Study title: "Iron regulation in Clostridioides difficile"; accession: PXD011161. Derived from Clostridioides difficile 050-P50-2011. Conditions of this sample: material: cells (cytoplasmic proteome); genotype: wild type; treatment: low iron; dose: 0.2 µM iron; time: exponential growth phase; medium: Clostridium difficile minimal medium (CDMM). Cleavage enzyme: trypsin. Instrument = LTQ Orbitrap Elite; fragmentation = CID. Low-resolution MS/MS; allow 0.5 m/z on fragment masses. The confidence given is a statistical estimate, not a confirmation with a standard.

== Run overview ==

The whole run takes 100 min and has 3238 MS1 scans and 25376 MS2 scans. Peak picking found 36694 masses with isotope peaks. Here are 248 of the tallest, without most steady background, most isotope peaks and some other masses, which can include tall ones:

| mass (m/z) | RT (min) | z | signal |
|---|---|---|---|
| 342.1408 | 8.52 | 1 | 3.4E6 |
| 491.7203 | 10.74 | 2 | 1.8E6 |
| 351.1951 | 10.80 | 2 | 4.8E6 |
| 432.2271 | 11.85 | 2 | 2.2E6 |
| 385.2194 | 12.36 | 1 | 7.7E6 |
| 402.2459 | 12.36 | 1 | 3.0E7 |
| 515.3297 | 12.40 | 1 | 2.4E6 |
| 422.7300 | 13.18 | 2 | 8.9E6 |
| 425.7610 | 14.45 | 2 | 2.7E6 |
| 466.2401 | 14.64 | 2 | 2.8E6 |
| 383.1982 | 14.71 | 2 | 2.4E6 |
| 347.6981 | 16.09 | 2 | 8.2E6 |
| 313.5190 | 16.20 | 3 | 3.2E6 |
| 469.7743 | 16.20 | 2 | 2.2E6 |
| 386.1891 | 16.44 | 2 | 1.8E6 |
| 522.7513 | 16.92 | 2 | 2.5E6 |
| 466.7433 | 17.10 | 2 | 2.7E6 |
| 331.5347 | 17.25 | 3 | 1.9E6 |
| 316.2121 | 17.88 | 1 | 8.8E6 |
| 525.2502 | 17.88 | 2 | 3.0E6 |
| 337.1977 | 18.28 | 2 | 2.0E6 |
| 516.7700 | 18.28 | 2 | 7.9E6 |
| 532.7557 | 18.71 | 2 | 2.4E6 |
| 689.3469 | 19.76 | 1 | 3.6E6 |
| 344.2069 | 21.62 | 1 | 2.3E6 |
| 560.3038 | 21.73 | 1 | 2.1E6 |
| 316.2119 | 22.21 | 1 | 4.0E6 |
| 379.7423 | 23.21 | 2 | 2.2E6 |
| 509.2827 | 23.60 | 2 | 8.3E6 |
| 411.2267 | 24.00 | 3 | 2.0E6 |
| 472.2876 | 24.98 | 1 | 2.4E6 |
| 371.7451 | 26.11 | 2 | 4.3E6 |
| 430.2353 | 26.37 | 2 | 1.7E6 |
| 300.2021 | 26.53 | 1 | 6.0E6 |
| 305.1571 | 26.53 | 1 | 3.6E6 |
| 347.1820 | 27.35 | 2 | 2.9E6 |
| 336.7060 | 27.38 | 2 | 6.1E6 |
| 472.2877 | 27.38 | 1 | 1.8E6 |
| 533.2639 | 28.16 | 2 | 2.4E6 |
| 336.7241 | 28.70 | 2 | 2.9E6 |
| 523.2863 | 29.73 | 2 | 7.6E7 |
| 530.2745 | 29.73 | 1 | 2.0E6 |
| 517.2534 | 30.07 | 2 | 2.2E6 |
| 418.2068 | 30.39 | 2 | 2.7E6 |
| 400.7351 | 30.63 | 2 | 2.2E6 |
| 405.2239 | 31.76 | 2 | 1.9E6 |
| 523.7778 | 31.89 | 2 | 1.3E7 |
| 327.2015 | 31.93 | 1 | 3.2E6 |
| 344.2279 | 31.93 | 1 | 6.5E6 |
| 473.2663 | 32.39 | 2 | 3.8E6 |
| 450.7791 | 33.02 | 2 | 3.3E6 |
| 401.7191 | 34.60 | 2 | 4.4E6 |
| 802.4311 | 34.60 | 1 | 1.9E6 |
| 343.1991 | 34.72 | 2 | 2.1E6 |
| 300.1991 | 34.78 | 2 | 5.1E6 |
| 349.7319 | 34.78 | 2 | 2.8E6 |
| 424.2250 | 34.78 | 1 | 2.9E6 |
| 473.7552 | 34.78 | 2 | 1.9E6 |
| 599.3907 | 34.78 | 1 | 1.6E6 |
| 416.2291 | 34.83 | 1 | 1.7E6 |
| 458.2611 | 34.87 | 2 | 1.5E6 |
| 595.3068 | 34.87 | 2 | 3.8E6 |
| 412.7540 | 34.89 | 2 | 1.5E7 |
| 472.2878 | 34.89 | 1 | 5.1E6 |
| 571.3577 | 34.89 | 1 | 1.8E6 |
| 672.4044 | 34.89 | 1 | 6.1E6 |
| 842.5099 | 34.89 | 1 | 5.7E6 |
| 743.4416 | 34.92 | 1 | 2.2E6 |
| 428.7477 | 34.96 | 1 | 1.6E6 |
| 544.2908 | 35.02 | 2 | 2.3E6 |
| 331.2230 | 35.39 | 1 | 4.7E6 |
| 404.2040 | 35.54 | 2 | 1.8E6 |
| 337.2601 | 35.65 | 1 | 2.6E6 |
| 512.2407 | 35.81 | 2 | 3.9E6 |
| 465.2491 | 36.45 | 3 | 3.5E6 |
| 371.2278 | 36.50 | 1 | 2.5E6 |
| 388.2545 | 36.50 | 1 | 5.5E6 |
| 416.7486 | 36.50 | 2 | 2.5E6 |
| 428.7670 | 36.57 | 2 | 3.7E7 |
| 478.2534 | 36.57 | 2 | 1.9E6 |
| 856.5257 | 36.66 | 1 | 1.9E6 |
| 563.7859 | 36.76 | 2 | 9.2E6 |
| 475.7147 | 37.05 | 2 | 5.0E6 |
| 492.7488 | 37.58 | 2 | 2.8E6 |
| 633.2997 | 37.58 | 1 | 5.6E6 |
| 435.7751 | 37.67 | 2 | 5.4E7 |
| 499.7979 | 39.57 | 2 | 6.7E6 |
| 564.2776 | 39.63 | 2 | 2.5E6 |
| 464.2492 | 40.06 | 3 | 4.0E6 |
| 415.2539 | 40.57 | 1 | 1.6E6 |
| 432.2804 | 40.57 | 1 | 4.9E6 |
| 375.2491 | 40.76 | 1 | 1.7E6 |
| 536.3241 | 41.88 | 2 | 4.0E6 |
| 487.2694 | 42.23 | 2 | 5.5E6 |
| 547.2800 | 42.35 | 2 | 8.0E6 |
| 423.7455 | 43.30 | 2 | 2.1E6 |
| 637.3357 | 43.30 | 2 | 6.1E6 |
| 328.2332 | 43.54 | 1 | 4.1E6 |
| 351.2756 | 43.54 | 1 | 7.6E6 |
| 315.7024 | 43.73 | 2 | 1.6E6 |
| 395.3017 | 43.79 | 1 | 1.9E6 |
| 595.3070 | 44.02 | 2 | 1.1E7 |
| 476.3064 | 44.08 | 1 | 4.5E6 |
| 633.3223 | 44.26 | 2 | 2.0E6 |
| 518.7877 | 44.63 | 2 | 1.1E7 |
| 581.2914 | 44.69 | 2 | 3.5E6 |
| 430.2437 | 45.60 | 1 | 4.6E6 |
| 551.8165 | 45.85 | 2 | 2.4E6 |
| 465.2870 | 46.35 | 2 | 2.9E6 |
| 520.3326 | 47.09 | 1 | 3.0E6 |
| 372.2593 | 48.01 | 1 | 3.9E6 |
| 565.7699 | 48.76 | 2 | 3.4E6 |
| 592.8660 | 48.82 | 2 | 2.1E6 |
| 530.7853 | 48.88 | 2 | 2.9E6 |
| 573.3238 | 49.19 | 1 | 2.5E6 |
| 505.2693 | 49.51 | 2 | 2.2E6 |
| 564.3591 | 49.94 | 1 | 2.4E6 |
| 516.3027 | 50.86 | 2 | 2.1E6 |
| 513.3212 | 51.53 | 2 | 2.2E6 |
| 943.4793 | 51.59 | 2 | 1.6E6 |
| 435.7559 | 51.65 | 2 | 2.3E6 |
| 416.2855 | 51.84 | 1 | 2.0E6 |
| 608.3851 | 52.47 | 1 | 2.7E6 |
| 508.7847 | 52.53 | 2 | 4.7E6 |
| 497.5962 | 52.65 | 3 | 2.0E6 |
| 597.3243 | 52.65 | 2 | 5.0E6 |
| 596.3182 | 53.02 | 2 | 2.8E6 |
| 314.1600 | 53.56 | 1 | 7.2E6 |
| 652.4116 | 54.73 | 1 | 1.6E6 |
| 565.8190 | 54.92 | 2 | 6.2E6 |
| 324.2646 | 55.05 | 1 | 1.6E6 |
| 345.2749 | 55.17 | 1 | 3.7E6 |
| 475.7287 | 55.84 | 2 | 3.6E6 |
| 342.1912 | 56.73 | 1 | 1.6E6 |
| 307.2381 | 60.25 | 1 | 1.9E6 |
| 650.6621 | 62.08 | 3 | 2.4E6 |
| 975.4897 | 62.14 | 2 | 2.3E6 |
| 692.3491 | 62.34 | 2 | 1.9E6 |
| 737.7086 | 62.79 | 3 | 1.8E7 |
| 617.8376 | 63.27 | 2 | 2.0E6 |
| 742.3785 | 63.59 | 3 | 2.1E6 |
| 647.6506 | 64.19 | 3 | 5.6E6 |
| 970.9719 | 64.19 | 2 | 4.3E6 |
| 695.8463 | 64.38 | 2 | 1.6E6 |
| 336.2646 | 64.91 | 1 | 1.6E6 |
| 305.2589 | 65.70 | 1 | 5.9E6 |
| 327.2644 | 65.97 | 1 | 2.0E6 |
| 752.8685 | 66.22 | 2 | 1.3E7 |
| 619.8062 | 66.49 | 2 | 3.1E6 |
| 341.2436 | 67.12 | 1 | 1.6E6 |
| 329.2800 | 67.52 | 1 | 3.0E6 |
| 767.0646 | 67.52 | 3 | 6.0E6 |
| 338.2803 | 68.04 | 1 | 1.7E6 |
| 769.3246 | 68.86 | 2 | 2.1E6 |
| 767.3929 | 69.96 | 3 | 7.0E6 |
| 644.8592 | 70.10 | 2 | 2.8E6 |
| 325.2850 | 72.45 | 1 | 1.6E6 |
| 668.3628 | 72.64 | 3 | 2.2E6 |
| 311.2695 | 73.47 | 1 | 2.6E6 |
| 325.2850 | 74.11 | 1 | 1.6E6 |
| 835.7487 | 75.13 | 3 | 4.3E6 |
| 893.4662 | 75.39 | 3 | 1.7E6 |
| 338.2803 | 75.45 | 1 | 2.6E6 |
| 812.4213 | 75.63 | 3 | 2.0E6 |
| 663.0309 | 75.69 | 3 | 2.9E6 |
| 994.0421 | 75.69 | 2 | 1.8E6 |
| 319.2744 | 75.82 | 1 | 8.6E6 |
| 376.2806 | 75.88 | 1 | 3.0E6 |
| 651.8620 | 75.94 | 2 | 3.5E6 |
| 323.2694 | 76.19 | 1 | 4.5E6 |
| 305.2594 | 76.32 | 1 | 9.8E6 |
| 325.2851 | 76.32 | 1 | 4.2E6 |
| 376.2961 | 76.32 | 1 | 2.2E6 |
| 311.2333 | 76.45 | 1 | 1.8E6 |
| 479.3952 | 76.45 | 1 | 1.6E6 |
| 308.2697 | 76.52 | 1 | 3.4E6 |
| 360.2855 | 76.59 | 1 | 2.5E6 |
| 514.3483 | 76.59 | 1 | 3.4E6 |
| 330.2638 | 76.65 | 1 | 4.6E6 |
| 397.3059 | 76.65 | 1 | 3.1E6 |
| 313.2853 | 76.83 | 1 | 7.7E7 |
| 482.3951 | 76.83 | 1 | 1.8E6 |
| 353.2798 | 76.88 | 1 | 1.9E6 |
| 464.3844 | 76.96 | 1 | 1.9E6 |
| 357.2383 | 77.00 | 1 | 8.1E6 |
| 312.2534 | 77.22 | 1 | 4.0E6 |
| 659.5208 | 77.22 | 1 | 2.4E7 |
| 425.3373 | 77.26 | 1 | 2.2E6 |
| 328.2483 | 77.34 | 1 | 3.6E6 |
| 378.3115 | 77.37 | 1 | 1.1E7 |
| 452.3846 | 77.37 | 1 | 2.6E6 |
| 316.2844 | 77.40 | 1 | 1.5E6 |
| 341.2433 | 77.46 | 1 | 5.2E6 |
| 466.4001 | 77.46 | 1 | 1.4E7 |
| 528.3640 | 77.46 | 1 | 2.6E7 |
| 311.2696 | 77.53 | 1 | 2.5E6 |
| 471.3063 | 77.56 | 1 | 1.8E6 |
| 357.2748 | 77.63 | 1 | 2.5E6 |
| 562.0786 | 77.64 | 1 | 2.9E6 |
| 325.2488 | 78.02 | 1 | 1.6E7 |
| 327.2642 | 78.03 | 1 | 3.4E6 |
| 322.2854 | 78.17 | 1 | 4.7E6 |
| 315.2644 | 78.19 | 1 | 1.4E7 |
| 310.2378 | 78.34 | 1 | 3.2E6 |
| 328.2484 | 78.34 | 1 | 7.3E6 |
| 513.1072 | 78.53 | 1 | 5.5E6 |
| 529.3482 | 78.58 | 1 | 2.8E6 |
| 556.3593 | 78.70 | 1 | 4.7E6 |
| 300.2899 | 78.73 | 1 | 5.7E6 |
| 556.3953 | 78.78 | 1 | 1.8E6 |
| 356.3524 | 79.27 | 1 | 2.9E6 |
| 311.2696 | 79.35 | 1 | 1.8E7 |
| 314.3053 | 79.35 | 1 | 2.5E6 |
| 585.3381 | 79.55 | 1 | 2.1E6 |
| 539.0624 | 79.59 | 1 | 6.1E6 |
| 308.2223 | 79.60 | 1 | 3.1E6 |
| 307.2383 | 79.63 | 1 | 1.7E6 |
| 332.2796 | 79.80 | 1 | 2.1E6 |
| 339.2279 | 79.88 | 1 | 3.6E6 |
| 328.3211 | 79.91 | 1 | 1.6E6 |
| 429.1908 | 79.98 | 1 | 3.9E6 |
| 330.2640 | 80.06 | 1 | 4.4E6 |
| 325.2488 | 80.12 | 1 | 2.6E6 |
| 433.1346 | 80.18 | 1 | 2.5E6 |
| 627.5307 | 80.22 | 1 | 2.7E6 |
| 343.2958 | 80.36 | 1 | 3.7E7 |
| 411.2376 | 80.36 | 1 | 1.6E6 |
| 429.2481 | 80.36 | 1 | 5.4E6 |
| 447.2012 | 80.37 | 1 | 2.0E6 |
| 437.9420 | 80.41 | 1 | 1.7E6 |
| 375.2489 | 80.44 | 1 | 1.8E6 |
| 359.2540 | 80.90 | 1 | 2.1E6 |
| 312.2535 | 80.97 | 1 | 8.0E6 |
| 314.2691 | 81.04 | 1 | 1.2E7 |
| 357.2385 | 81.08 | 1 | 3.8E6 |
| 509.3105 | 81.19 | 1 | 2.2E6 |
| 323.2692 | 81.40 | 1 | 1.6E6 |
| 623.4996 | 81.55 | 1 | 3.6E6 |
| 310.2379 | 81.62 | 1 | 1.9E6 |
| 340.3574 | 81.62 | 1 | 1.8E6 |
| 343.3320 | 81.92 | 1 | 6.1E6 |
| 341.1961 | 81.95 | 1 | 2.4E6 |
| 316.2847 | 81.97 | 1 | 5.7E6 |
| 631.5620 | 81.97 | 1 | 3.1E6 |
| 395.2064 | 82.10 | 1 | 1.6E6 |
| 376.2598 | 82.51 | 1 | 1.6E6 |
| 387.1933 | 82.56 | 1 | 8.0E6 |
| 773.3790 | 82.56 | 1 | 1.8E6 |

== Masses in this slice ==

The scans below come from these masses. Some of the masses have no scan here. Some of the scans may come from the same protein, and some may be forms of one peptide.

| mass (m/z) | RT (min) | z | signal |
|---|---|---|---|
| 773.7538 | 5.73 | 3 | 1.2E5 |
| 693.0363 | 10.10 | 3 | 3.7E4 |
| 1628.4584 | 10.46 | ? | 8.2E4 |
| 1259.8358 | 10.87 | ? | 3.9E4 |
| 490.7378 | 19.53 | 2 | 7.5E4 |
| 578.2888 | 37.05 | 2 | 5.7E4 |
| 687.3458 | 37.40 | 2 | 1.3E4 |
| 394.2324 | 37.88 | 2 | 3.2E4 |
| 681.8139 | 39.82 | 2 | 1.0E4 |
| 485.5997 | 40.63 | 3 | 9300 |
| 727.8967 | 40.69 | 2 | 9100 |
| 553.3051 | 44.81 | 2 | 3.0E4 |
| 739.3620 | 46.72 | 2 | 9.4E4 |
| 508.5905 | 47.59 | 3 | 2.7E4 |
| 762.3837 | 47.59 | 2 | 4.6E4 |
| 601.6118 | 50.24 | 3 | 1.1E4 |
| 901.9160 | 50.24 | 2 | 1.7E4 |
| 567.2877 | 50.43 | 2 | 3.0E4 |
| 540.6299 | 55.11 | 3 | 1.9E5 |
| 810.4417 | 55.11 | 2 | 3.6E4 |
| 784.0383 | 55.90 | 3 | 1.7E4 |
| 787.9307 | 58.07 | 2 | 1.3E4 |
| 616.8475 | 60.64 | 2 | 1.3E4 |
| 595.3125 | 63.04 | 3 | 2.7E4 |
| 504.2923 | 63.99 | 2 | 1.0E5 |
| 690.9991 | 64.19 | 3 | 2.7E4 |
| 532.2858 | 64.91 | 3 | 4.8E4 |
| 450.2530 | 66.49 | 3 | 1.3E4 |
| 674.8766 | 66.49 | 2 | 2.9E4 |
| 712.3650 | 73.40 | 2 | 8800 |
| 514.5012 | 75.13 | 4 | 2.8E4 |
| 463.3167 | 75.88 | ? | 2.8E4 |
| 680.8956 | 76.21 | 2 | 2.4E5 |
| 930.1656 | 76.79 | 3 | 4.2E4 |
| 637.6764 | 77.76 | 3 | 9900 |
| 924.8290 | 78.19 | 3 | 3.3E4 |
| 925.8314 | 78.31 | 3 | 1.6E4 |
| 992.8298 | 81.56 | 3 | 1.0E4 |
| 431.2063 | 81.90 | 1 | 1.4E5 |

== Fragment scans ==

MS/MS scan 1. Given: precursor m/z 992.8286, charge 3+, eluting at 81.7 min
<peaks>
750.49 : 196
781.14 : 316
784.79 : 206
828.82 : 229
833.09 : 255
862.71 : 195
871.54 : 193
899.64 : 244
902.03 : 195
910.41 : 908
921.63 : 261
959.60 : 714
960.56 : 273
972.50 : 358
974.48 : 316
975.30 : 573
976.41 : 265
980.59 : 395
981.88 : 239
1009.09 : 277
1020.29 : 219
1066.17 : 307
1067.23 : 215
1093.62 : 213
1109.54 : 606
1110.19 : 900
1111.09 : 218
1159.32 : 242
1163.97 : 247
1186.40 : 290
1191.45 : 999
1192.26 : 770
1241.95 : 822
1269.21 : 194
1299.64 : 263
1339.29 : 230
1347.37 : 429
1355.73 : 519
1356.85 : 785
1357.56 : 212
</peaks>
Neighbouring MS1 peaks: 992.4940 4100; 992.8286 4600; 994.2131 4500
Matched peaks: none
ID: unassigned

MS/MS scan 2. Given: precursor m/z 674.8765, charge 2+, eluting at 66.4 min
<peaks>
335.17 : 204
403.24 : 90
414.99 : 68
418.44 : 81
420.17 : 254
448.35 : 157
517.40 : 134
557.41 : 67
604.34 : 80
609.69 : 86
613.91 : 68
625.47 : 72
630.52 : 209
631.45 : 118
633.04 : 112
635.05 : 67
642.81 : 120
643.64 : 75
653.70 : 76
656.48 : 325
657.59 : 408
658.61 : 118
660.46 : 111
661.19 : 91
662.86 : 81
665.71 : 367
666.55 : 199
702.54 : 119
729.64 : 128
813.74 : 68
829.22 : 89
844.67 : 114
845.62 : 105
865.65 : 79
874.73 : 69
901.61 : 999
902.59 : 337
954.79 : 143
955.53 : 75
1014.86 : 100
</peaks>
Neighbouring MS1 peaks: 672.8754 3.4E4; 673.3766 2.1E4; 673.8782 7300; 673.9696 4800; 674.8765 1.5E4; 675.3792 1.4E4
Matched peaks: y4 (418.44), y5 +V (517.40), y6 +I (630.52), y7 +V (729.64), y8 +D (844.67), y9 +G (901.61), y10 +I (1014.86), b3 +YGN (335.17), b4 +I (448.35), precursor-H2O^2 (665.71), y9 13C (902.59)
ID: YGNIGDVIVATVK
Chance of being right: 99%

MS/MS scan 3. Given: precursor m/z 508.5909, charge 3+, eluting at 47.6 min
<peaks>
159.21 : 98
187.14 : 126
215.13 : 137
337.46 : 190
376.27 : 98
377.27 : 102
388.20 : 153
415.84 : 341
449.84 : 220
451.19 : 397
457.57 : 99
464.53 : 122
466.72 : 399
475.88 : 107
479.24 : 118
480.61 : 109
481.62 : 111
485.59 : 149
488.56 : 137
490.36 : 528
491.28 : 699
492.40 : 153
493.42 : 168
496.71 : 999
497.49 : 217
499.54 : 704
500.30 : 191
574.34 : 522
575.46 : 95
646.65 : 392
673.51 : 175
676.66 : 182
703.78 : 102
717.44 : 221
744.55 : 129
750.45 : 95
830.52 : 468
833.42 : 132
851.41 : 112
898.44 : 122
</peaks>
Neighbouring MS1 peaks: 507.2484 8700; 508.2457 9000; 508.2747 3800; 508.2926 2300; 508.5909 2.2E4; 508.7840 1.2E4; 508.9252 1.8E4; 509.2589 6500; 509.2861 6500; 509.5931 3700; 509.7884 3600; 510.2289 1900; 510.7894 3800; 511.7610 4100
Matched peaks: y5 (574.34), y6 +V (673.51), y6^2 (337.46), y7^2 +T (388.20), b2 +VD (215.13), b7 (750.45), b8 +T (851.41), b9^2 +V (475.88), b8-H2O (833.42), b9-H2O^2 (466.72), a2 (187.14), y5 13C (575.46)
ID: VDSVEGYTVGQEIK
Chance of being right: 90%

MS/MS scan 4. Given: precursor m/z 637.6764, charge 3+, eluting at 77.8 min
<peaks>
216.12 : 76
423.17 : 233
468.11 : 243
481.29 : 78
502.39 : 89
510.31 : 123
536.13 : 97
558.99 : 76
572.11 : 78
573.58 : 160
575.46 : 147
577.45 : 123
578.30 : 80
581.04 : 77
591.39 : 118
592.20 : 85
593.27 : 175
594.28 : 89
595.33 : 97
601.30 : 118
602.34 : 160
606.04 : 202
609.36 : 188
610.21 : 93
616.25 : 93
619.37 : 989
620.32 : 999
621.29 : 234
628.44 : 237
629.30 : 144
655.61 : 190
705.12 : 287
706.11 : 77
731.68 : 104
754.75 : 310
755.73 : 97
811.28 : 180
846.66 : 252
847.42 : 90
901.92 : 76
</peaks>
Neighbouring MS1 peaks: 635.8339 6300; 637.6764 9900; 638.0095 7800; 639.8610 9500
Matched peaks: y12^2 (577.45), y13^2 +G (606.04), y16^2 +VVV (754.75), y17^2 +L (811.28), y18^2 +A (846.66), y6 or b5 (502.39), y7 or b6 (601.30), y14^2 or b13^2 (655.61), y15^2 or b14^2 (705.12)
ID: FAALVVVGDENGHVGIGAGK via the M+1 peak
Chance of being right: 85%
Also possible: FAALVVVGDEN(deam)GHVGIGAGK, probability 5%

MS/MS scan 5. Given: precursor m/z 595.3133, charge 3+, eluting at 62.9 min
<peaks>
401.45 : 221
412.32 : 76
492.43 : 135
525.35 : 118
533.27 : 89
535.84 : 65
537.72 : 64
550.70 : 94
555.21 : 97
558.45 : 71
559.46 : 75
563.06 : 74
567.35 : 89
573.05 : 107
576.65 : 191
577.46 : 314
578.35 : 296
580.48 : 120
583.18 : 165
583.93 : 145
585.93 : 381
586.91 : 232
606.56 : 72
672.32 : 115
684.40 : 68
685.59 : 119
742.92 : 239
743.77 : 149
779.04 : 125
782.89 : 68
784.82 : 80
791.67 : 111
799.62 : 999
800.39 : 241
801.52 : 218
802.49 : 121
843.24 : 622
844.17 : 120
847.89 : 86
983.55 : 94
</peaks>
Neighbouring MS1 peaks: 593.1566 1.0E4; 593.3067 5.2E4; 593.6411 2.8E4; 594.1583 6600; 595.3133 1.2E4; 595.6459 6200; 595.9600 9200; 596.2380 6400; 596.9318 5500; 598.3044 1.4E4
Matched peaks: none
ID: not identified

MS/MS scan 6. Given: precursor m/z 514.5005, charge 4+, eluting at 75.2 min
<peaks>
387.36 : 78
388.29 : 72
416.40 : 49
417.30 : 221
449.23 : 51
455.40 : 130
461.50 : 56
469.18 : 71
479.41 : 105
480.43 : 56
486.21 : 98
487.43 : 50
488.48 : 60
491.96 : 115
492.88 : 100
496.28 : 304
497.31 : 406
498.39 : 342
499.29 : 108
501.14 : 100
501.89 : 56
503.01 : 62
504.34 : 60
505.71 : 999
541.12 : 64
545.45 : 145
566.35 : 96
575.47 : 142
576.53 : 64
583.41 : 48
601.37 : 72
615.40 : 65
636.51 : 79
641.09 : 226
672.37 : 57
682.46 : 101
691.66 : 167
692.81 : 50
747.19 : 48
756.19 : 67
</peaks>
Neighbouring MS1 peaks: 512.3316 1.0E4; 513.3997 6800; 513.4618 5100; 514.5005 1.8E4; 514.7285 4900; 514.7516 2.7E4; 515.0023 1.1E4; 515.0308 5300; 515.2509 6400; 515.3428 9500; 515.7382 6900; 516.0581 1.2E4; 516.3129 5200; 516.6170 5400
Matched peaks: y4 (417.30), y5 +Q (545.45), b9^2 (575.47), b10^2 +M (641.09), b11^2 +T (691.66), b11-H2O^2 (682.46), b9-H2O^2 or b14^3 (566.35)
ID: EHHIAWVYLMTEQGGQR
Chance of being right: 90%

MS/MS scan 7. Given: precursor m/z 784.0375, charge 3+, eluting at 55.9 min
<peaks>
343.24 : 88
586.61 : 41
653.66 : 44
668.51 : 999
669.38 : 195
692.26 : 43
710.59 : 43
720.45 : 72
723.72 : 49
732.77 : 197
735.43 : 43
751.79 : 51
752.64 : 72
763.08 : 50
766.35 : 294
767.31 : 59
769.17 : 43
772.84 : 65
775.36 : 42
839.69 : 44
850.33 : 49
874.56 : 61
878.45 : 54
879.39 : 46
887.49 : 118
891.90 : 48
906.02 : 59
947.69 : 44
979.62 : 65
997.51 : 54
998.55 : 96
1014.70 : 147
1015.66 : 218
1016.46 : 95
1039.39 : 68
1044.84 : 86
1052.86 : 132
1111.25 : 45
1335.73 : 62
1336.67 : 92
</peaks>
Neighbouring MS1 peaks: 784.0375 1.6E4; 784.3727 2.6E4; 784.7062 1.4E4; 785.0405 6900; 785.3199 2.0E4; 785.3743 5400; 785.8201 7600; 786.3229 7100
Matched peaks: y13 (1335.73), y13^2 (668.51), y14^2 +Q (732.77), y20^2 (1052.86), b8 (887.49), b9 +Q (1015.66), b20^2 (1044.84), y8-H2O (878.45), b9-H2O (997.51), b9-NH3 (998.55), b18-H2O^2 (906.02), b19-H2O^2 (979.62)
ID: M(ox)VPN(deam)TNNVQPGGNNSSLSFLDK
Chance of being right: 15%
Also possible: M(ox)VPNTNN(deam)VQPGGNNSSLSFLDK, probability 15%; M(ox)VPNTN(deam)NVQPGGNNSSLSFLDK, probability 15%

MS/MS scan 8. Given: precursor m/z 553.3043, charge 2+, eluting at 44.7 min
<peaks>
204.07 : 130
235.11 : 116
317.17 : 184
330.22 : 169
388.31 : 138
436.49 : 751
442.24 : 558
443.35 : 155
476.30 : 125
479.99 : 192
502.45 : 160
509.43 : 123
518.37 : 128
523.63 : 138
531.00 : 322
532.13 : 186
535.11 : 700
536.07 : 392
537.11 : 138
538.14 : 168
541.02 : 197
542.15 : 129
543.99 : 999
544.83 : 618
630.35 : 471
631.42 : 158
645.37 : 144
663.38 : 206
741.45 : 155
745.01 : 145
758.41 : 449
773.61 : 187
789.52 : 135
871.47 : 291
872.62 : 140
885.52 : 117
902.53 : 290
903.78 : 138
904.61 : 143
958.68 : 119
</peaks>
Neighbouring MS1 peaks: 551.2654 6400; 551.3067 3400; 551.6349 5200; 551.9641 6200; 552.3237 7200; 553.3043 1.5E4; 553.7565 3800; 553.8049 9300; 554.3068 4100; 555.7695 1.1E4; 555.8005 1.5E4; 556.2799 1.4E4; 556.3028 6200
Matched peaks: y2 +GK (204.07), y3 +L (317.17), y4 +A (388.31), y6 +QN (630.35), y7 +Q (758.41), y8 +L (871.47), y8^2 (436.49), y9^2 +S (479.99), b2 +FS (235.11), b4 +LQ (476.30), b7 +QNA (789.52), b8 +L (902.53), b3-H2O (330.22), b8-NH3 (885.52), precursor-H2O^2 (543.99), y6 13C (631.42), y8 13C (872.62)
ID: FSLQQNALGK
Chance of being right: 99%

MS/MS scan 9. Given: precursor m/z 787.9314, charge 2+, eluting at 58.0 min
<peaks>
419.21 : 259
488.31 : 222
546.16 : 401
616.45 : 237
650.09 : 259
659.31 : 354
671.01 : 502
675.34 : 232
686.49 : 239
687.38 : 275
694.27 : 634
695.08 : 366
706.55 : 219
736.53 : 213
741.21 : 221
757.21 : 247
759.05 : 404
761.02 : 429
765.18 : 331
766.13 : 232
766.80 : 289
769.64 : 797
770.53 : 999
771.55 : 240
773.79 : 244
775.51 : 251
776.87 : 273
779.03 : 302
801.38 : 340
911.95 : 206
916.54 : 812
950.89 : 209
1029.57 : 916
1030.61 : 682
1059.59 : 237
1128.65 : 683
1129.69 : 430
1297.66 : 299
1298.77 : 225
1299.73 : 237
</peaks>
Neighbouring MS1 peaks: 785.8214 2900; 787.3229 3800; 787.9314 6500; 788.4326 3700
Matched peaks: y4 (488.31), y5 +Q (616.45), y6 +A (687.38), y7 +N (801.38), y8 +D (916.54), y9 +L (1029.57), y10 +V (1128.65), y12^2 +GL (650.09), y13^2 +I (706.55), b6 (659.31), b12-NH3 (1297.66), a4 (419.21), a10 (1059.59), precursor-H2O^2 (779.03), y9 13C (1030.61), y10 13C (1129.69)
ID: YIGLVLDNAQNINK
Chance of being right: 99%

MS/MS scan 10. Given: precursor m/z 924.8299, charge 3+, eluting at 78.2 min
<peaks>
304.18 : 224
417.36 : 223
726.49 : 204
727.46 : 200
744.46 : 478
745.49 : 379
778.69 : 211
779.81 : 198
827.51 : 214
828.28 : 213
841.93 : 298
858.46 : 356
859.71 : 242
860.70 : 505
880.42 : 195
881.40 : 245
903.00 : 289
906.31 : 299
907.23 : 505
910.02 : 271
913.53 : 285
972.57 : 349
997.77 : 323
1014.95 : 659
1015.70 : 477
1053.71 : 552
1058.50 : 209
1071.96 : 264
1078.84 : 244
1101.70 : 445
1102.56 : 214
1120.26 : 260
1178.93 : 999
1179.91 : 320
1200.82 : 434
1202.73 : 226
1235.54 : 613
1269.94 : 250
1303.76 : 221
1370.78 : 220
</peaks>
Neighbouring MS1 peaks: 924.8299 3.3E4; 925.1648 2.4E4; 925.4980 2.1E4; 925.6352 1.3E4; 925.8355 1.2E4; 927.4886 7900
Matched peaks: y2 +ER (304.18), y3 +I (417.36), y6 +EQA (745.49), y7 +I (858.46), y8 +N (972.57), y9 +E (1101.70), y10 +T (1202.73), y11 +T (1303.76), y15^2 (860.70), y19^2 (1071.96), b7 (744.46), b10 +PVI (1053.71), b11 +F (1200.82), b13 +GI (1370.78), b22^2 (1178.93), b23^2 +I (1235.54), b16-H2O^2 (827.51), b7-H2O or b14-H2O^2 (726.49), b19^2 or y18^2 (1014.95), y9 13C (1102.56)
ID: VSLDSELPVIFGIVTTENIEQAIER
Chance of being right: 99%

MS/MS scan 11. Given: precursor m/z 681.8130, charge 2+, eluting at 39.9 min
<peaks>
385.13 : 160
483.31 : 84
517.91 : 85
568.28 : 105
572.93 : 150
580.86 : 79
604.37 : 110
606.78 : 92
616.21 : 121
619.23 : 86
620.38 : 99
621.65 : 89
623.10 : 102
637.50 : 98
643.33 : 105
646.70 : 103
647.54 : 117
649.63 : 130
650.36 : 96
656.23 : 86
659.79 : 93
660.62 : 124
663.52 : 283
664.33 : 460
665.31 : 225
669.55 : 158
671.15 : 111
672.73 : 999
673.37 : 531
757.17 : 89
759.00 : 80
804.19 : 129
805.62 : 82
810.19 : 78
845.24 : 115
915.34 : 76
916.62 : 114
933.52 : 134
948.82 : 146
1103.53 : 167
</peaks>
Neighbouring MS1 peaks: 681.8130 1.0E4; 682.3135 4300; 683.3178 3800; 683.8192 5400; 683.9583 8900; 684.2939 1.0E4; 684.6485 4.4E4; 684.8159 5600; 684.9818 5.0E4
Matched peaks: y7 (804.19), y8 +E (933.52), y8-H2O (915.34), b6-H2O (656.23), y10 or b10 (1103.53), precursor-H2O^2 (672.73)
ID: QMGLEDENGEIK
Chance of being right: 90%

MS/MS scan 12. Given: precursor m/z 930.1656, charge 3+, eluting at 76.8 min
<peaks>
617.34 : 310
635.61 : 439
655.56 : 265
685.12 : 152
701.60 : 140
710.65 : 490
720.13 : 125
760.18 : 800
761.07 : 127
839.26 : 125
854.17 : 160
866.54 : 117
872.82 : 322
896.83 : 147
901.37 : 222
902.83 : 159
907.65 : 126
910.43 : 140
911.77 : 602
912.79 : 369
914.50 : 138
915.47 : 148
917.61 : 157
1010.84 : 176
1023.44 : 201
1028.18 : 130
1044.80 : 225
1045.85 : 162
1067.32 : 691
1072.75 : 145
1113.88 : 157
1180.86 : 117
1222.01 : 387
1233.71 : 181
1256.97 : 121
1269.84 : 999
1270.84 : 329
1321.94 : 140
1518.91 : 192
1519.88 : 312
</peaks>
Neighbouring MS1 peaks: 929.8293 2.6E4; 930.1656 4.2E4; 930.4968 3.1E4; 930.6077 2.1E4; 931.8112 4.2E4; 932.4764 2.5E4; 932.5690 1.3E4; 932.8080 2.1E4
Matched peaks: y6 (655.56), y9 +FEI (1044.80), y12 +PGA (1269.84), y12^2 (635.61), y13^2 +V (685.12), b11 (1233.71), b11^2 (617.34), b12^2 +W (710.65), b13 +V (1518.91), b13^2 (760.18), b16^2 +PGA (872.82), b18^2 +FE (1010.84), b19^2 +I (1067.32), b22^2 +PLV (1222.01), b12-H2O^2 (701.60), y9 13C (1045.85), y12 13C (1270.84)
ID: HDVSPENIEIVWVPGAFEIPLVAQK via the M+1 peak
Chance of being right: 90%

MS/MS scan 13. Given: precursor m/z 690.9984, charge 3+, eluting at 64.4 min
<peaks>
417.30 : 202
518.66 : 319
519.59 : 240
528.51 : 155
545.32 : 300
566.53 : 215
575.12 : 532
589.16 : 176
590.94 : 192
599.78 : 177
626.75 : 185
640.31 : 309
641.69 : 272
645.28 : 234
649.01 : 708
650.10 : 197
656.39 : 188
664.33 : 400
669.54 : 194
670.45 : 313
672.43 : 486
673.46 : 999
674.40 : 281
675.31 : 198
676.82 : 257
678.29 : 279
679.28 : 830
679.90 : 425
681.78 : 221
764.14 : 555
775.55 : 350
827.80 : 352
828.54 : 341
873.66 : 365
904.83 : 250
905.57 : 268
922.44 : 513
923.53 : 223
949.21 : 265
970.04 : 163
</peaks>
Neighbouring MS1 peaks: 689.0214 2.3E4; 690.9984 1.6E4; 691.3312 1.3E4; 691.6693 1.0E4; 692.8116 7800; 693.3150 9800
Compared with scan 6, the neutral mass is about 16.00 Da heavier. Recurring here: that scan's y4 and y5. Shifted by that mass, divided by the ion's charge: that scan's b10^2 to 649.01.
Matched peaks: y4 (417.30), y5 +Q (545.32), y6 +E (674.40), y7 +T (775.55), y8 +M(ox) (922.44), y10^2 +YL (599.78), b10^2 (649.01), b12^2 +TE (764.14), b13^2 +Q (827.80), b16^2 +GGQ (949.21), y6-H2O (656.39), b9-H2O^2 (566.53), y9^2 or b8^2 (518.66), y8 13C (923.53)
ID: EHHIAWVYLM(ox)TEQGGQR
Chance of being right: 99%

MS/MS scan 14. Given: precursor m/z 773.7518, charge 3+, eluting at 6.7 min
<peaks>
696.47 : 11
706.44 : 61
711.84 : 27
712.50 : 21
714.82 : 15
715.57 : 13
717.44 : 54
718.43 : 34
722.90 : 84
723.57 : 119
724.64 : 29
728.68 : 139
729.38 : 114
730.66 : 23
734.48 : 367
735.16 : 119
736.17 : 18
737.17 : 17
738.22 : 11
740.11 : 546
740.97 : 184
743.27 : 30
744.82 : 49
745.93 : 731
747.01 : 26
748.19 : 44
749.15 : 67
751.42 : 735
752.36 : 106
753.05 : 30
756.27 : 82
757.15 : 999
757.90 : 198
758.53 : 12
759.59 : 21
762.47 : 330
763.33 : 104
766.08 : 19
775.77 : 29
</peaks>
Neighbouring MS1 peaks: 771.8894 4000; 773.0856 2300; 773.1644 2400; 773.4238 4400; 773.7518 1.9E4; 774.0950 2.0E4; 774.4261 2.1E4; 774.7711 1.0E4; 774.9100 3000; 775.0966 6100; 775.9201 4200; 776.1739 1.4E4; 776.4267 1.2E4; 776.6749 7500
Matched peaks: none
ID: unassigned

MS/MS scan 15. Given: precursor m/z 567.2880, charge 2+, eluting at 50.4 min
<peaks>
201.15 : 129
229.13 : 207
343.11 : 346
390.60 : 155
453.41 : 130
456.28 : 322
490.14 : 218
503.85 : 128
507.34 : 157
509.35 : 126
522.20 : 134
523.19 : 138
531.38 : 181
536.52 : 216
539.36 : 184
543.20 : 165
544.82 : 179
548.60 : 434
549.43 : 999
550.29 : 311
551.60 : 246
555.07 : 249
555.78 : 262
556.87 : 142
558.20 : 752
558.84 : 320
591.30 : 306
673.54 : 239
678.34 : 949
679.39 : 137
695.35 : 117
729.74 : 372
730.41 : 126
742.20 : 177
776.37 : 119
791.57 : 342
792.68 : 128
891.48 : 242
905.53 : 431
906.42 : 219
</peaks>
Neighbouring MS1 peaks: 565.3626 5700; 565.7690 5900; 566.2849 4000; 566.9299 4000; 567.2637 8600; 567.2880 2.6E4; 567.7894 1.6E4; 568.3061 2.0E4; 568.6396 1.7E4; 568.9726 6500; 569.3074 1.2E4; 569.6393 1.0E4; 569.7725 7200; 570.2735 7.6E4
Matched peaks: y4 (490.14), y5 +T (591.30), y6 +S (678.34), y7 +L (791.57), y8 +N (905.53), y8^2 (453.41), b2 +DL (229.13), b3 +N (343.11), b4 +L (456.28), b5 +S (543.20), a2 (201.15), precursor-H2O^2 (558.20), y6 13C (679.39), y7 13C (792.68), y8 13C (906.42)
ID: DLNLSTDLDK
Chance of being right: 99%

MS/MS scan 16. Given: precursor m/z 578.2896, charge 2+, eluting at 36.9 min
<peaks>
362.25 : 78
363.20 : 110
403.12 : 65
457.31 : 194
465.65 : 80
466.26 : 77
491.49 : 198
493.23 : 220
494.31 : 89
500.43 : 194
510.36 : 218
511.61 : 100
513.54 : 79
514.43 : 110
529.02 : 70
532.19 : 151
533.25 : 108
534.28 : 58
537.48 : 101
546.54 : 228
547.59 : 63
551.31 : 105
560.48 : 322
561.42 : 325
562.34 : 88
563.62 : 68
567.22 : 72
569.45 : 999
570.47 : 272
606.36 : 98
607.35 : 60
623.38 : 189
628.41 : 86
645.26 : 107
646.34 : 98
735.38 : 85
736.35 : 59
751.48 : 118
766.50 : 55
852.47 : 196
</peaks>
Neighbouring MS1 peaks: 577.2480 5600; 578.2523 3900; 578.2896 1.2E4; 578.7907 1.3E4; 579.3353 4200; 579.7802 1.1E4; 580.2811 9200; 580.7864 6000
Matched peaks: y3 +TDK (363.20), y4 +F (510.36), y5 +I (623.38), y6 +Q (751.48), y7 +T (852.47), y8^2 +M(ox) (500.43), y9^2 +G (529.02), y4-NH3 (493.23), y5-NH3 (606.36), b6-H2O (628.41), precursor-H2O^2 (569.45), y4-NH3 13C (494.31)
ID: VGM(ox)TQIFTDK
Chance of being right: 99%

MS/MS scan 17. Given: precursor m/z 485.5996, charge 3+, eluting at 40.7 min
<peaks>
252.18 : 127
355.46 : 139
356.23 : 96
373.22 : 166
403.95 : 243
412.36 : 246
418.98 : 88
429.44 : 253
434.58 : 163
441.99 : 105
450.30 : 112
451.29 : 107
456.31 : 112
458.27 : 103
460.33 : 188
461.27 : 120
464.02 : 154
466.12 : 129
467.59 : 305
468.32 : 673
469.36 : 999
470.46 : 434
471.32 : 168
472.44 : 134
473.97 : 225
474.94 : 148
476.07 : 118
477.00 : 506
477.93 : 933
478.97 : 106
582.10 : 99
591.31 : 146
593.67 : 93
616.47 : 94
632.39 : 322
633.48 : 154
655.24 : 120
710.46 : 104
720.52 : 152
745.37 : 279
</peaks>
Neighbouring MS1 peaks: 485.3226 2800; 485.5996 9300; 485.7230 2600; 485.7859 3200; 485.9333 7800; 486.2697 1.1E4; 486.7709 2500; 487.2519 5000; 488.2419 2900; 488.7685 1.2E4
Matched peaks: y5 (632.39), y6 +L (745.37), y6^2 (373.22), b7 (710.46), b8^2 +L (412.36), y5 13C (633.48)
ID: KPIDAGQLDLQEK
Chance of being right: 95%

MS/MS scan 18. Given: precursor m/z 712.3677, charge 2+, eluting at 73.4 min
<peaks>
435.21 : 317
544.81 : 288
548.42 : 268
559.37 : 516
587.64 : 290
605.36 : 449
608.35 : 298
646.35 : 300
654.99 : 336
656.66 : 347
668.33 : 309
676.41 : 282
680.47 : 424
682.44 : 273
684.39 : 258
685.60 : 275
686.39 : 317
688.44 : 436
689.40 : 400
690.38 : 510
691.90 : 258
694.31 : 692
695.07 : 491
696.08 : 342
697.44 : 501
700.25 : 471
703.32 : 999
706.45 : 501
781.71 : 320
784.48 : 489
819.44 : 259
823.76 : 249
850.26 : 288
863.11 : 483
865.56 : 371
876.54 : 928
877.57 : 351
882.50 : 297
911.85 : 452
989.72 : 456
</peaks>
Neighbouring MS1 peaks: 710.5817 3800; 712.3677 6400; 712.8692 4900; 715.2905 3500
Matched peaks: y5 (559.37), y6 +F (706.45), y7 +I (819.44), y8 +G (876.54), y9 +L (989.72), y10^2 +V (544.81), y12^2 +GY (654.99), b4 (435.21), b5 +L (548.42), b6 +G (605.36), b8 +IF (865.56), precursor-H2O^2 (703.32), y8 13C (877.57)
ID: DGYVLGIFPEGTR
Chance of being right: 99%

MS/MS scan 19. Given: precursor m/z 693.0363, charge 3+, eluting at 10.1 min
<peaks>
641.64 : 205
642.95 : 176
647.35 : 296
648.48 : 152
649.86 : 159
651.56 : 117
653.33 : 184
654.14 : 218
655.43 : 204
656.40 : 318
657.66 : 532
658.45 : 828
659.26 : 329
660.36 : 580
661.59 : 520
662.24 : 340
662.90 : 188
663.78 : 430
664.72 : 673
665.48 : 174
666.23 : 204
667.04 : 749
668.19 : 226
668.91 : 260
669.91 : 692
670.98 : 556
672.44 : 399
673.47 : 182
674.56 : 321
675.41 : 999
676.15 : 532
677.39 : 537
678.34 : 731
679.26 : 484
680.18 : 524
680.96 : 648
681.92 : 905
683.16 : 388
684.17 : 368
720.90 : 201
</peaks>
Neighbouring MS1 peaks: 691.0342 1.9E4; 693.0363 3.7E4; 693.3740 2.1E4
Matched peaks: none
ID: no peptide assigned

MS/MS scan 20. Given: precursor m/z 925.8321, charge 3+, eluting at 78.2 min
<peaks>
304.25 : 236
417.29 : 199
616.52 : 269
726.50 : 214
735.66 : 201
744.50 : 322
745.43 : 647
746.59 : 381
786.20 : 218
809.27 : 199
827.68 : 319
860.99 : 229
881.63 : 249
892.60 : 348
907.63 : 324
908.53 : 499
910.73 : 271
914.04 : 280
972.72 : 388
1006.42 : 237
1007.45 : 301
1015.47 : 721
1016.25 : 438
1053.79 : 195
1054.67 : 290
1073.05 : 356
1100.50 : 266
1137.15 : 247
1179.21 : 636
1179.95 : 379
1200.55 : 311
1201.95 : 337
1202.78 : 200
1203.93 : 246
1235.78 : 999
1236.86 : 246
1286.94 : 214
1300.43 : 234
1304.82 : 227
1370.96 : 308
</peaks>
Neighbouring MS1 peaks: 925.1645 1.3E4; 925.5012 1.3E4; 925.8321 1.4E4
Matched peaks: y2 +ER (304.25), y3 +I (417.29), y5 +QA (616.52), y6 +E (745.43), y10 (1203.93), y11 +T (1304.82), y15^2 (860.99), b7 (744.50), b10 +PVI (1053.79), b11 +F (1200.55), b13 +GI (1370.96), b14^2 +V (735.66), b15^2 +T (786.20), b22^2 (1179.21), b23^2 +I (1235.78), b24^2 +E (1300.43), b16-H2O^2 (827.68), b7-H2O or b14-H2O^2 (726.50), b19^2 or y18^2 (1015.47), y6 13C (746.59)
ID: VSLDSELPVIFGIVTTEN(deam)IEQAIER via the M+2 peak
Chance of being right: 65%
Also possible: VSLDSELPVIFGIVTTENIEQAIER via the M+3 peak, probability 25%

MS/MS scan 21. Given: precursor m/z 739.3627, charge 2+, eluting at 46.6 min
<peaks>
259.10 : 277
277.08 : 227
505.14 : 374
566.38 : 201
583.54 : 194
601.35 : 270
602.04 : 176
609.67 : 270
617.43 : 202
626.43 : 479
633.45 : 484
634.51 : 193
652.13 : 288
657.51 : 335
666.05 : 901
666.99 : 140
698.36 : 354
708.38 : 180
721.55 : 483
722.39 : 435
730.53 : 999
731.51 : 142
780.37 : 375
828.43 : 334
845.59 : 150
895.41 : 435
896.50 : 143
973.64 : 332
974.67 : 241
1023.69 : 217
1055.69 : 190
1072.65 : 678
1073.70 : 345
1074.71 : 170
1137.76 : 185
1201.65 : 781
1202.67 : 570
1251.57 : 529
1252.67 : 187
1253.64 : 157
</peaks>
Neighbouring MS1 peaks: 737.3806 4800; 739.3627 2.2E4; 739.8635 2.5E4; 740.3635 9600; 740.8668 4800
Matched peaks: y2 +EE (277.08), y4 +VE (505.14), y5 +K (633.45), y6 +F (780.37), y7 +D (895.41), y10 +NNQ (1251.57), y10^2 (626.43), b6 (698.36), b8 +FK (973.64), b9 +V (1072.65), b10 +E (1201.65), b10^2 (601.35), b11^2 +E (666.05), y2-H2O (259.10), y10-H2O^2 (617.43), b5-NH3 (566.38), b7-NH3 (828.43), precursor-H2O^2 (730.53), y5 13C (634.51), y7 13C (896.50), b8 13C (974.67), b9 13C (1073.70), b10 13C (1202.67), y10 13C (1252.67)
ID: ILNNQDFKVEEE
Chance of being right: 99%

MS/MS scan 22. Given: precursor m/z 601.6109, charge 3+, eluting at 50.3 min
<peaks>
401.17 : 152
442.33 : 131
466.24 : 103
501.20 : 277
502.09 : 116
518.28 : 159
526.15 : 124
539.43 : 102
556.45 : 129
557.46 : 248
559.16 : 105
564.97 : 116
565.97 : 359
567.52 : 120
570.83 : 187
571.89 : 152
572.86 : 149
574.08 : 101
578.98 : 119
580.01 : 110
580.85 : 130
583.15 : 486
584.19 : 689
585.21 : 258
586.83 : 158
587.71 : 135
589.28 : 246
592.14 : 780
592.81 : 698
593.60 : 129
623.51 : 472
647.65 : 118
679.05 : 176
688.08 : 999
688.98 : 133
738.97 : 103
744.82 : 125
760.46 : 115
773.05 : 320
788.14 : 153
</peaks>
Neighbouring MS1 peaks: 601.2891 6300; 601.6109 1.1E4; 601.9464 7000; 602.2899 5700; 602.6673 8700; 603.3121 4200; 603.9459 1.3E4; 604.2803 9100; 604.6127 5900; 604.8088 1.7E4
Matched peaks: y9^2 (501.20), y10^2 +E (565.97), y11^2 +D (623.51), y12^2 +E (688.08), y14^2 +GL (773.05)
ID: (pyro)-QM(ox)GLEDENGEIKDLGR
Chance of being right: 90%

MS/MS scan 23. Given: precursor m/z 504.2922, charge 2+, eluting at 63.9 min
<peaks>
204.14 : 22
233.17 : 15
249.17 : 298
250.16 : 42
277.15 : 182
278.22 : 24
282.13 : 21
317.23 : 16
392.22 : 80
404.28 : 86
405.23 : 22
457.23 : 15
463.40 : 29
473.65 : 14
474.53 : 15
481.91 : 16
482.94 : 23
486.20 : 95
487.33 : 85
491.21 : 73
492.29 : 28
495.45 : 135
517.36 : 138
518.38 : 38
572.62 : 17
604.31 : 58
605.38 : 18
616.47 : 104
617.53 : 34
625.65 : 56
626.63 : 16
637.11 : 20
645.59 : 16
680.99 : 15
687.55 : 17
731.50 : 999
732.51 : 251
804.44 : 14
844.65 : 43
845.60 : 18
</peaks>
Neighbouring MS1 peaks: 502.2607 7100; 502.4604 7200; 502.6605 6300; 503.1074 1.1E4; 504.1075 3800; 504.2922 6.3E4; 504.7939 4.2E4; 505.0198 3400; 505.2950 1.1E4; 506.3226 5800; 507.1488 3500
Matched peaks: y2 +GK (204.14), y3 +L (317.23), y4 +S (404.28), y5 +L (517.36), y6 +V (616.47), y7 +D (731.50), y8 +L (844.65), b2 +YL (277.15), b3 +D (392.22), b4 +V (491.21), b5 +L (604.31), b7 +SL (804.44), a2 (249.17), precursor-H2O^2 (495.45), y4 13C (405.23), b4 13C (492.29), y5 13C (518.38), b5 13C (605.38), y6 13C (617.53), y7 13C (732.51), y8 13C (845.60)
ID: YLDVLSLGK
Chance of being right: 99%

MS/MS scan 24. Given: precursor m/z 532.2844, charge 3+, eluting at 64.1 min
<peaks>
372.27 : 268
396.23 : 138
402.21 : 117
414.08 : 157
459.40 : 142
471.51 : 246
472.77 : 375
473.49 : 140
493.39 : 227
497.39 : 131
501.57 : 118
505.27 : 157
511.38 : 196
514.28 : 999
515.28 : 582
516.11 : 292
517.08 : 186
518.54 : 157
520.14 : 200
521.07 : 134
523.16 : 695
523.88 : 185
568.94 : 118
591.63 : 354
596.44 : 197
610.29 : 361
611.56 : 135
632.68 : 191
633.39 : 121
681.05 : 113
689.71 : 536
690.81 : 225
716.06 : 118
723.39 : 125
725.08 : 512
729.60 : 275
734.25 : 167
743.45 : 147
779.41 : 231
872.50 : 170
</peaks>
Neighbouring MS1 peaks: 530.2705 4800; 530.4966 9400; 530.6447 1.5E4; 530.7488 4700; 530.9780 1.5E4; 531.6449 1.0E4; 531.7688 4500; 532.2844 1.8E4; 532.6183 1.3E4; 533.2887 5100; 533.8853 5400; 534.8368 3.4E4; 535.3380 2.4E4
Matched peaks: y4 (459.40), y5 +H (596.44), y6 +F (743.45), y6^2 (372.27), y7 +E (872.50), y10^2 +PVL (591.63), y12^2 +FE (729.60), b3 +HFE (414.08), b4 +P (511.38), b5 +V (610.29), b6 +L (723.39), b9^2 +EFH (568.94), b11^2 +QI (689.71), b12^2 +A (725.08), b3-H2O (396.23), b12-H2O^2 (716.06), y8^2 or b4-H2O (493.39)
ID: HFEPVLEFHQIAK
Chance of being right: 99%

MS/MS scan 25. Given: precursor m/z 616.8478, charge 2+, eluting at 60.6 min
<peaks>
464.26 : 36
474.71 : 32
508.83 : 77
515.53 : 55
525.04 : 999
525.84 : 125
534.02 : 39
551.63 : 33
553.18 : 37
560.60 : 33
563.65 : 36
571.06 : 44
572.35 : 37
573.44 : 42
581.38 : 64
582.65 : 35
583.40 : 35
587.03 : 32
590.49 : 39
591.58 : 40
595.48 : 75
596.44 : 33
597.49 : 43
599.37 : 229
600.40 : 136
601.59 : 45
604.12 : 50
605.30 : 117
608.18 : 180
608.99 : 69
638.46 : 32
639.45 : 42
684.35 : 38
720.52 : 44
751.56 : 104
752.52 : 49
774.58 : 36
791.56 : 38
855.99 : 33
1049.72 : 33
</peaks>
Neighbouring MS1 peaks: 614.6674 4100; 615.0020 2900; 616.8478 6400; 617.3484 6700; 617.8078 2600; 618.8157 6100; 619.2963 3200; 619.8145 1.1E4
Matched peaks: y6 (638.46), y7 +L (751.56), y10^2 +PSI (525.04), b6 (595.48), b5-H2O (464.26), precursor-H2O^2 (608.18), b6 13C (596.44), y7 13C (752.52)
ID: LAPSILSADFAK
Chance of being right: 45%

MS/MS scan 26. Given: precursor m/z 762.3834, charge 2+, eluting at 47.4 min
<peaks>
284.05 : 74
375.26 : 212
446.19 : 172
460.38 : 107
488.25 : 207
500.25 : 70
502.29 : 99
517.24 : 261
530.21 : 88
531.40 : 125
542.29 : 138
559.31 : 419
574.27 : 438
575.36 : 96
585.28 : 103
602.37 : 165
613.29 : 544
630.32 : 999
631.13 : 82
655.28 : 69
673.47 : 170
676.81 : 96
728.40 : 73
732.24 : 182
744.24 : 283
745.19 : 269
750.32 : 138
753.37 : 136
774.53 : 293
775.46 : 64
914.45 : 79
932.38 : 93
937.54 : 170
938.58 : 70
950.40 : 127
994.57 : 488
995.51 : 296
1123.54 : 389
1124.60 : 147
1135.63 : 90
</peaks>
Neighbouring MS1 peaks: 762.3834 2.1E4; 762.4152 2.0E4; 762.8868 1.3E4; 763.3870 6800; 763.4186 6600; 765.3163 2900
Same neutral mass as scan 3, at another charge and at about the same time. Shared peaks include scan 3's b7, y5 and y6.
Matched peaks: y4 (517.24), y5 +G (574.27), y6 +V (673.47), y7 +T (774.53), y8 +Y (937.54), y9 +G (994.57), y10 +E (1123.54), b5 (530.21), b7 +GY (750.32), b9 +TV (950.40), b11 +GQ (1135.63), y4-NH3 (500.25), y8-H2O^2 (460.38), b3-H2O (284.05), b7-H2O (732.24), b9-H2O (932.38), a5 (502.29), a6 (559.31), precursor-H2O^2 (753.37), y5 13C (575.36), y7 13C (775.46), y8 13C (938.58), y9 13C (995.51), y10 13C (1124.60)
ID: VDSVEGYTVGQEIK
Chance of being right: 99%

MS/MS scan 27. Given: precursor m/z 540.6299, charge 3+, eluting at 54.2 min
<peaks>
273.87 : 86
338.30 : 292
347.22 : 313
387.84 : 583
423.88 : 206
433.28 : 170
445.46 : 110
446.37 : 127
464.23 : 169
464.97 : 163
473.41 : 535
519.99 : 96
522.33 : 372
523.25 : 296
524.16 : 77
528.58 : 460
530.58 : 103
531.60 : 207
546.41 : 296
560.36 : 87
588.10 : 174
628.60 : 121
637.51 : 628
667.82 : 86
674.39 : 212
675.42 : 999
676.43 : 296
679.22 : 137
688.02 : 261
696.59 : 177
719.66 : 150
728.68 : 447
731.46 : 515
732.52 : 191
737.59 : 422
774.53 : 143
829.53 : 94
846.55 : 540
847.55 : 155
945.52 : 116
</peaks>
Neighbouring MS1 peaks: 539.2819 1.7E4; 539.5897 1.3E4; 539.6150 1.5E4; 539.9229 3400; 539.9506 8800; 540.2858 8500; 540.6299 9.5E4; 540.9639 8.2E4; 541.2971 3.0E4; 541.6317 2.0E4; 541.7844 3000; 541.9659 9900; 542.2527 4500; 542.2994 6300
Matched peaks: y3 +TVK (347.22), y4 +V (446.37), y5 +N (560.36), y6 +N (674.39), y7 +G (731.46), y8 +D (846.55), y8^2 (423.88), y9 +V (945.52), y9^2 (473.41), b4 (433.28), b5 +I (546.41), b5^2 (273.87), b6 +E (675.42), b7 +V (774.53), b7^2 (387.84), b8^2 +D (445.46), b11^2 +GNN (588.10), b12^2 +V (637.51), b13^2 +T (688.02), b14^2 +V (737.59), b12-H2O^2 (628.60), b9-H2O^2 or y9-NH3^2 (464.97), b6 13C (676.43), y7 13C (732.52), y8 13C (847.55)
ID: HVPVIEVDGNNVTVK
Chance of being right: 99%

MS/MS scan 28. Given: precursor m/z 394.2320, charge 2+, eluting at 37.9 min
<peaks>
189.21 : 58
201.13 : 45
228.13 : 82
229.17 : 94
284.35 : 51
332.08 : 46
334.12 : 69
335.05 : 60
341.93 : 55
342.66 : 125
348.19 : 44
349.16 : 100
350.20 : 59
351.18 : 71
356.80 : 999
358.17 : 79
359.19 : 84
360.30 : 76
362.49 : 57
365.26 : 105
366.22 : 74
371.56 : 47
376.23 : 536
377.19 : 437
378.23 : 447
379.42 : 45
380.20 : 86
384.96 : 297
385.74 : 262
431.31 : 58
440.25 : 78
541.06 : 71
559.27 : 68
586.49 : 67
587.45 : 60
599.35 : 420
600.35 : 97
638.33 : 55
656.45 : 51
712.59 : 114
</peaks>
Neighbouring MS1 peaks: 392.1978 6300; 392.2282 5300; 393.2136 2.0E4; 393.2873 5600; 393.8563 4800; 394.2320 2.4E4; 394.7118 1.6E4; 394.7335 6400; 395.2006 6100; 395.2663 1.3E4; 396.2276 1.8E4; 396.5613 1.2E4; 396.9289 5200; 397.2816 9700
Matched peaks: y2 +LG (189.21), y4 +EL (431.31), b2 +KV (228.13), b5 +EEL (599.35), b6 +L (712.59), b6^2 (356.80), b5 13C (600.35)
ID: KVEELLG
Chance of being right: 75%

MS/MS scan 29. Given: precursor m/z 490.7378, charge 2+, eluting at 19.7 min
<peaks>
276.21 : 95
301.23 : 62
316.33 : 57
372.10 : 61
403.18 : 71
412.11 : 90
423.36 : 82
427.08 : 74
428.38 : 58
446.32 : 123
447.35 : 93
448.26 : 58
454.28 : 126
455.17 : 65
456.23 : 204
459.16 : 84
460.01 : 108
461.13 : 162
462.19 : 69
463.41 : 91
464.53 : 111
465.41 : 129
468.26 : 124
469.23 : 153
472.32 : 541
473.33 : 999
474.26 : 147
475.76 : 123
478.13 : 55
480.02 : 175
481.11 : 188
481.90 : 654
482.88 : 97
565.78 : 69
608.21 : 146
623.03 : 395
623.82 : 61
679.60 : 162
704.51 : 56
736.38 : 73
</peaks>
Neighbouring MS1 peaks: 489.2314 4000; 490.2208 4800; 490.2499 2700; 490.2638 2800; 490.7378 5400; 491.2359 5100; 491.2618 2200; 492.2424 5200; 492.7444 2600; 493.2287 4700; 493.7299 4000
Matched peaks: none
ID: no peptide assigned

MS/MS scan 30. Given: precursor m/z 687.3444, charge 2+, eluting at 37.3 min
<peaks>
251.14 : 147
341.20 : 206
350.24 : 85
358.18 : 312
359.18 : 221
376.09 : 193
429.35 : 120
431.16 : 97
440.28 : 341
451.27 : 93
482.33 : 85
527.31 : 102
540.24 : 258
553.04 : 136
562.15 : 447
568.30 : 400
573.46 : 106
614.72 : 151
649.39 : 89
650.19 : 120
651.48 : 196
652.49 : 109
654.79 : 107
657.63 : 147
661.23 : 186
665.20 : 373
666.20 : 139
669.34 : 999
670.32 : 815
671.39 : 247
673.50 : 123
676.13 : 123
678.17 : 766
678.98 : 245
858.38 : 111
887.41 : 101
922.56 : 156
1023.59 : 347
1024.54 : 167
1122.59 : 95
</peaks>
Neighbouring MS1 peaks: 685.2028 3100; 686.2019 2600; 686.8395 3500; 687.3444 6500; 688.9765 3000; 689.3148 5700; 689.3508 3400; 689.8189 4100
Matched peaks: none
ID: no peptide assigned

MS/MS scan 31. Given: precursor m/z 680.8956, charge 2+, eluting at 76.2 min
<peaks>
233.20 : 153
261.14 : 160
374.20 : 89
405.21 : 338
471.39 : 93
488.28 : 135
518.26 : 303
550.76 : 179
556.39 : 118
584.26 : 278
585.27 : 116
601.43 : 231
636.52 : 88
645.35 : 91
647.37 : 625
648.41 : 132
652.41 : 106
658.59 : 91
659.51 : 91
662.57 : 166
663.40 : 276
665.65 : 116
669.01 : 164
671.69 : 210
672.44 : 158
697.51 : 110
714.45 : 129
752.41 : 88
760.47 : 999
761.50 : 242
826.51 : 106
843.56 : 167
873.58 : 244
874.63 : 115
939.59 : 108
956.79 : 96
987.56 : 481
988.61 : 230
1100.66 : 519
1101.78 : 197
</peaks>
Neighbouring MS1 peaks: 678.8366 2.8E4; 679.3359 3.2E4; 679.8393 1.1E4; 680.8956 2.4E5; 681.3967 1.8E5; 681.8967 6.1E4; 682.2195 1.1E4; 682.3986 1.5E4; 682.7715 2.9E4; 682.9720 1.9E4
Matched peaks: y5 (405.21), y6 +L (518.26), y7 +E (647.37), y8 +I (760.47), y9 +L (873.58), y10 +N (987.56), y11 +L (1100.66), y11^2 (550.76), b2 +FL (261.14), b3 +L (374.20), b4 +N (488.28), b5 +L (601.43), b6 +I (714.45), b7 +E (843.56), b4-NH3 (471.39), b6-NH3 (697.51), b7-NH3 (826.51), b8-NH3 (939.59), a2 (233.20), y7 13C (648.41), y8 13C (761.50), y9 13C (874.63), y10 13C (988.61), y11 13C (1101.78)
ID: FLLNLIELGGGSK
Chance of being right: 99%

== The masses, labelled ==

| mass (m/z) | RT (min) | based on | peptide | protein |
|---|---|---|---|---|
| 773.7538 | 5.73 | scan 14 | no label | - |
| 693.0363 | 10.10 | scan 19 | no label | - |
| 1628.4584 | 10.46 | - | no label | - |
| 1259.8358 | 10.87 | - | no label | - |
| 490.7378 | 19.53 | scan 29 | no label | - |
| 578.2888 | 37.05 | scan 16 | VGM(ox)TQIFTDK | rplC |
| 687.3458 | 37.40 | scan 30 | no label | - |
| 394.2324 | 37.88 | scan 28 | KVEELLG (uncertain) | rpsE, if the peptide is right |
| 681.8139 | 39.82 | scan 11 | QMGLEDENGEIK | Permease (Q183D7) |
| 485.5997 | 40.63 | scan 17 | KPIDAGQLDLQEK | rpsE |
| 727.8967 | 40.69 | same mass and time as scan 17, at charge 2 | KPIDAGQLDLQEK | rpsE |
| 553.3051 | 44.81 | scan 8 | FSLQQNALGK | ABC transporter ATP-binding protein (A0A031WEM9) |
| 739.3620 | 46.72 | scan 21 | ILNNQDFKVEEE | uraA |
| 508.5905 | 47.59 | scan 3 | VDSVEGYTVGQEIK | rplC |
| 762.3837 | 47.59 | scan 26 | VDSVEGYTVGQEIK | rplC |
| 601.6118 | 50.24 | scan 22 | (pyro)-QM(ox)GLEDENGEIKDLGR | Permease (Q183D7) |
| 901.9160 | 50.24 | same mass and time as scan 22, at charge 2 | (pyro)-QM(ox)GLEDENGEIKDLGR | Permease (Q183D7) |
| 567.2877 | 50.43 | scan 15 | DLNLSTDLDK | Uncharacterized vancomycin resistance protein (A0A9Q7WTC0) |
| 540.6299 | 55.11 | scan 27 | HVPVIEVDGNNVTVK | rbo |
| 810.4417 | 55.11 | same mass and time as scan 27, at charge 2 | HVPVIEVDGNNVTVK | rbo |
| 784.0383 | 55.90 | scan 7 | M(ox)VPN(deam)TNNVQPGGNNSSLSFLDK (only a guess) | Permease (Q183D7), if the peptide is right |
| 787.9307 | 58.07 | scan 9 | YIGLVLDNAQNINK | GTP cyclohydrolase 1 type 2 homolog (A0AB74QBV6) |
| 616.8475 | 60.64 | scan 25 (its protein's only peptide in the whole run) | LAPSILSADFAK (only a guess) | rpe, if the peptide is right (rests on one peptide) |
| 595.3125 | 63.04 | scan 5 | no label | - |
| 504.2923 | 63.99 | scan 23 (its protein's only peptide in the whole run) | YLDVLSLGK | ABC transporter iron-family permease (A0AAX3GXD8) (rests on one peptide) |
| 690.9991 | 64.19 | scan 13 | EHHIAWVYLM(ox)TEQGGQR | rbo |
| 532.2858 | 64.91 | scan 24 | HFEPVLEFHQIAK | GTP cyclohydrolase 1 type 2 homolog (A0AB74QBV6) |
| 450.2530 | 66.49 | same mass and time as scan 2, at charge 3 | YGNIGDVIVATVK | rplN |
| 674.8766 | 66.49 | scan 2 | YGNIGDVIVATVK | rplN |
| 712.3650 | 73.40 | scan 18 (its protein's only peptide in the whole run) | DGYVLGIFPEGTR | 1-acyl-sn-glycerol-3-phosphate acyltransferase (A0A9P3TWR3) (rests on one peptide) |
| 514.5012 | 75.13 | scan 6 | EHHIAWVYLMTEQGGQR | rbo |
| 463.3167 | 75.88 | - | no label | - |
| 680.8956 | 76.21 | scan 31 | FLLNLIELGGGSK | M24 family peptidase (A0AAX3GYR8) |
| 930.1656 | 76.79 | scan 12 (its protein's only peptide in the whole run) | HDVSPENIEIVWVPGAFEIPLVAQK via the M+1 peak | ribH (rests on one peptide) |
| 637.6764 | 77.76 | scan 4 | FAALVVVGDENGHVGIGAGK via the M+1 peak | rpsE |
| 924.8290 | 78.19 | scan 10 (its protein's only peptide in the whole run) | VSLDSELPVIFGIVTTENIEQAIER | ribH (rests on one peptide) |
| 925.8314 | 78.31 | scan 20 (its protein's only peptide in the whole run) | VSLDSELPVIFGIVTTEN(deam)IEQAIER via the M+2 peak (uncertain) | ribH (rests on one peptide) |
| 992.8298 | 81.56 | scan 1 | no label | - |
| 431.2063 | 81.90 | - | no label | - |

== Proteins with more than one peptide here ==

- Scans 3, 16 and 26: 2 peptides of Large ribosomal subunit protein uL3 (rplC, Q18CG0). These scans cover residues 9-18 and 83-96 of its 209 residues.
- Scans 4 and 17: 2 peptides of Small ribosomal subunit protein uS5 (rpsE, Q18CH3). These scans cover residues 5-17 and 36-55 of its 169 residues. Scan 28 may belong here too.
- Scans 6, 13 and 27: 2 peptides of Desulfoferrodoxin (rbo, Q18A22). These scans cover residues 49-63 and 74-90 of its 128 residues.
- Scans 9 and 24: 2 peptides of GTP cyclohydrolase 1 type 2 homolog (SAMEA1402399_01830, A0AB74QBV6). These scans cover residues 44-57 and 232-244 of its 289 residues.
- Scans 10, 12 and 20: 2 peptides of 6,7-dimethyl-8-ribityllumazine synthase (ribH, A0AB74QYC5). These scans cover residues 40-64 and 102-126 of its 153 residues.
- Scans 11 and 22: 2 peptides of Permease (CD630_27040, Q183D7). These scans cover residues 283-298 of its 447 residues. Scan 7 may belong here too.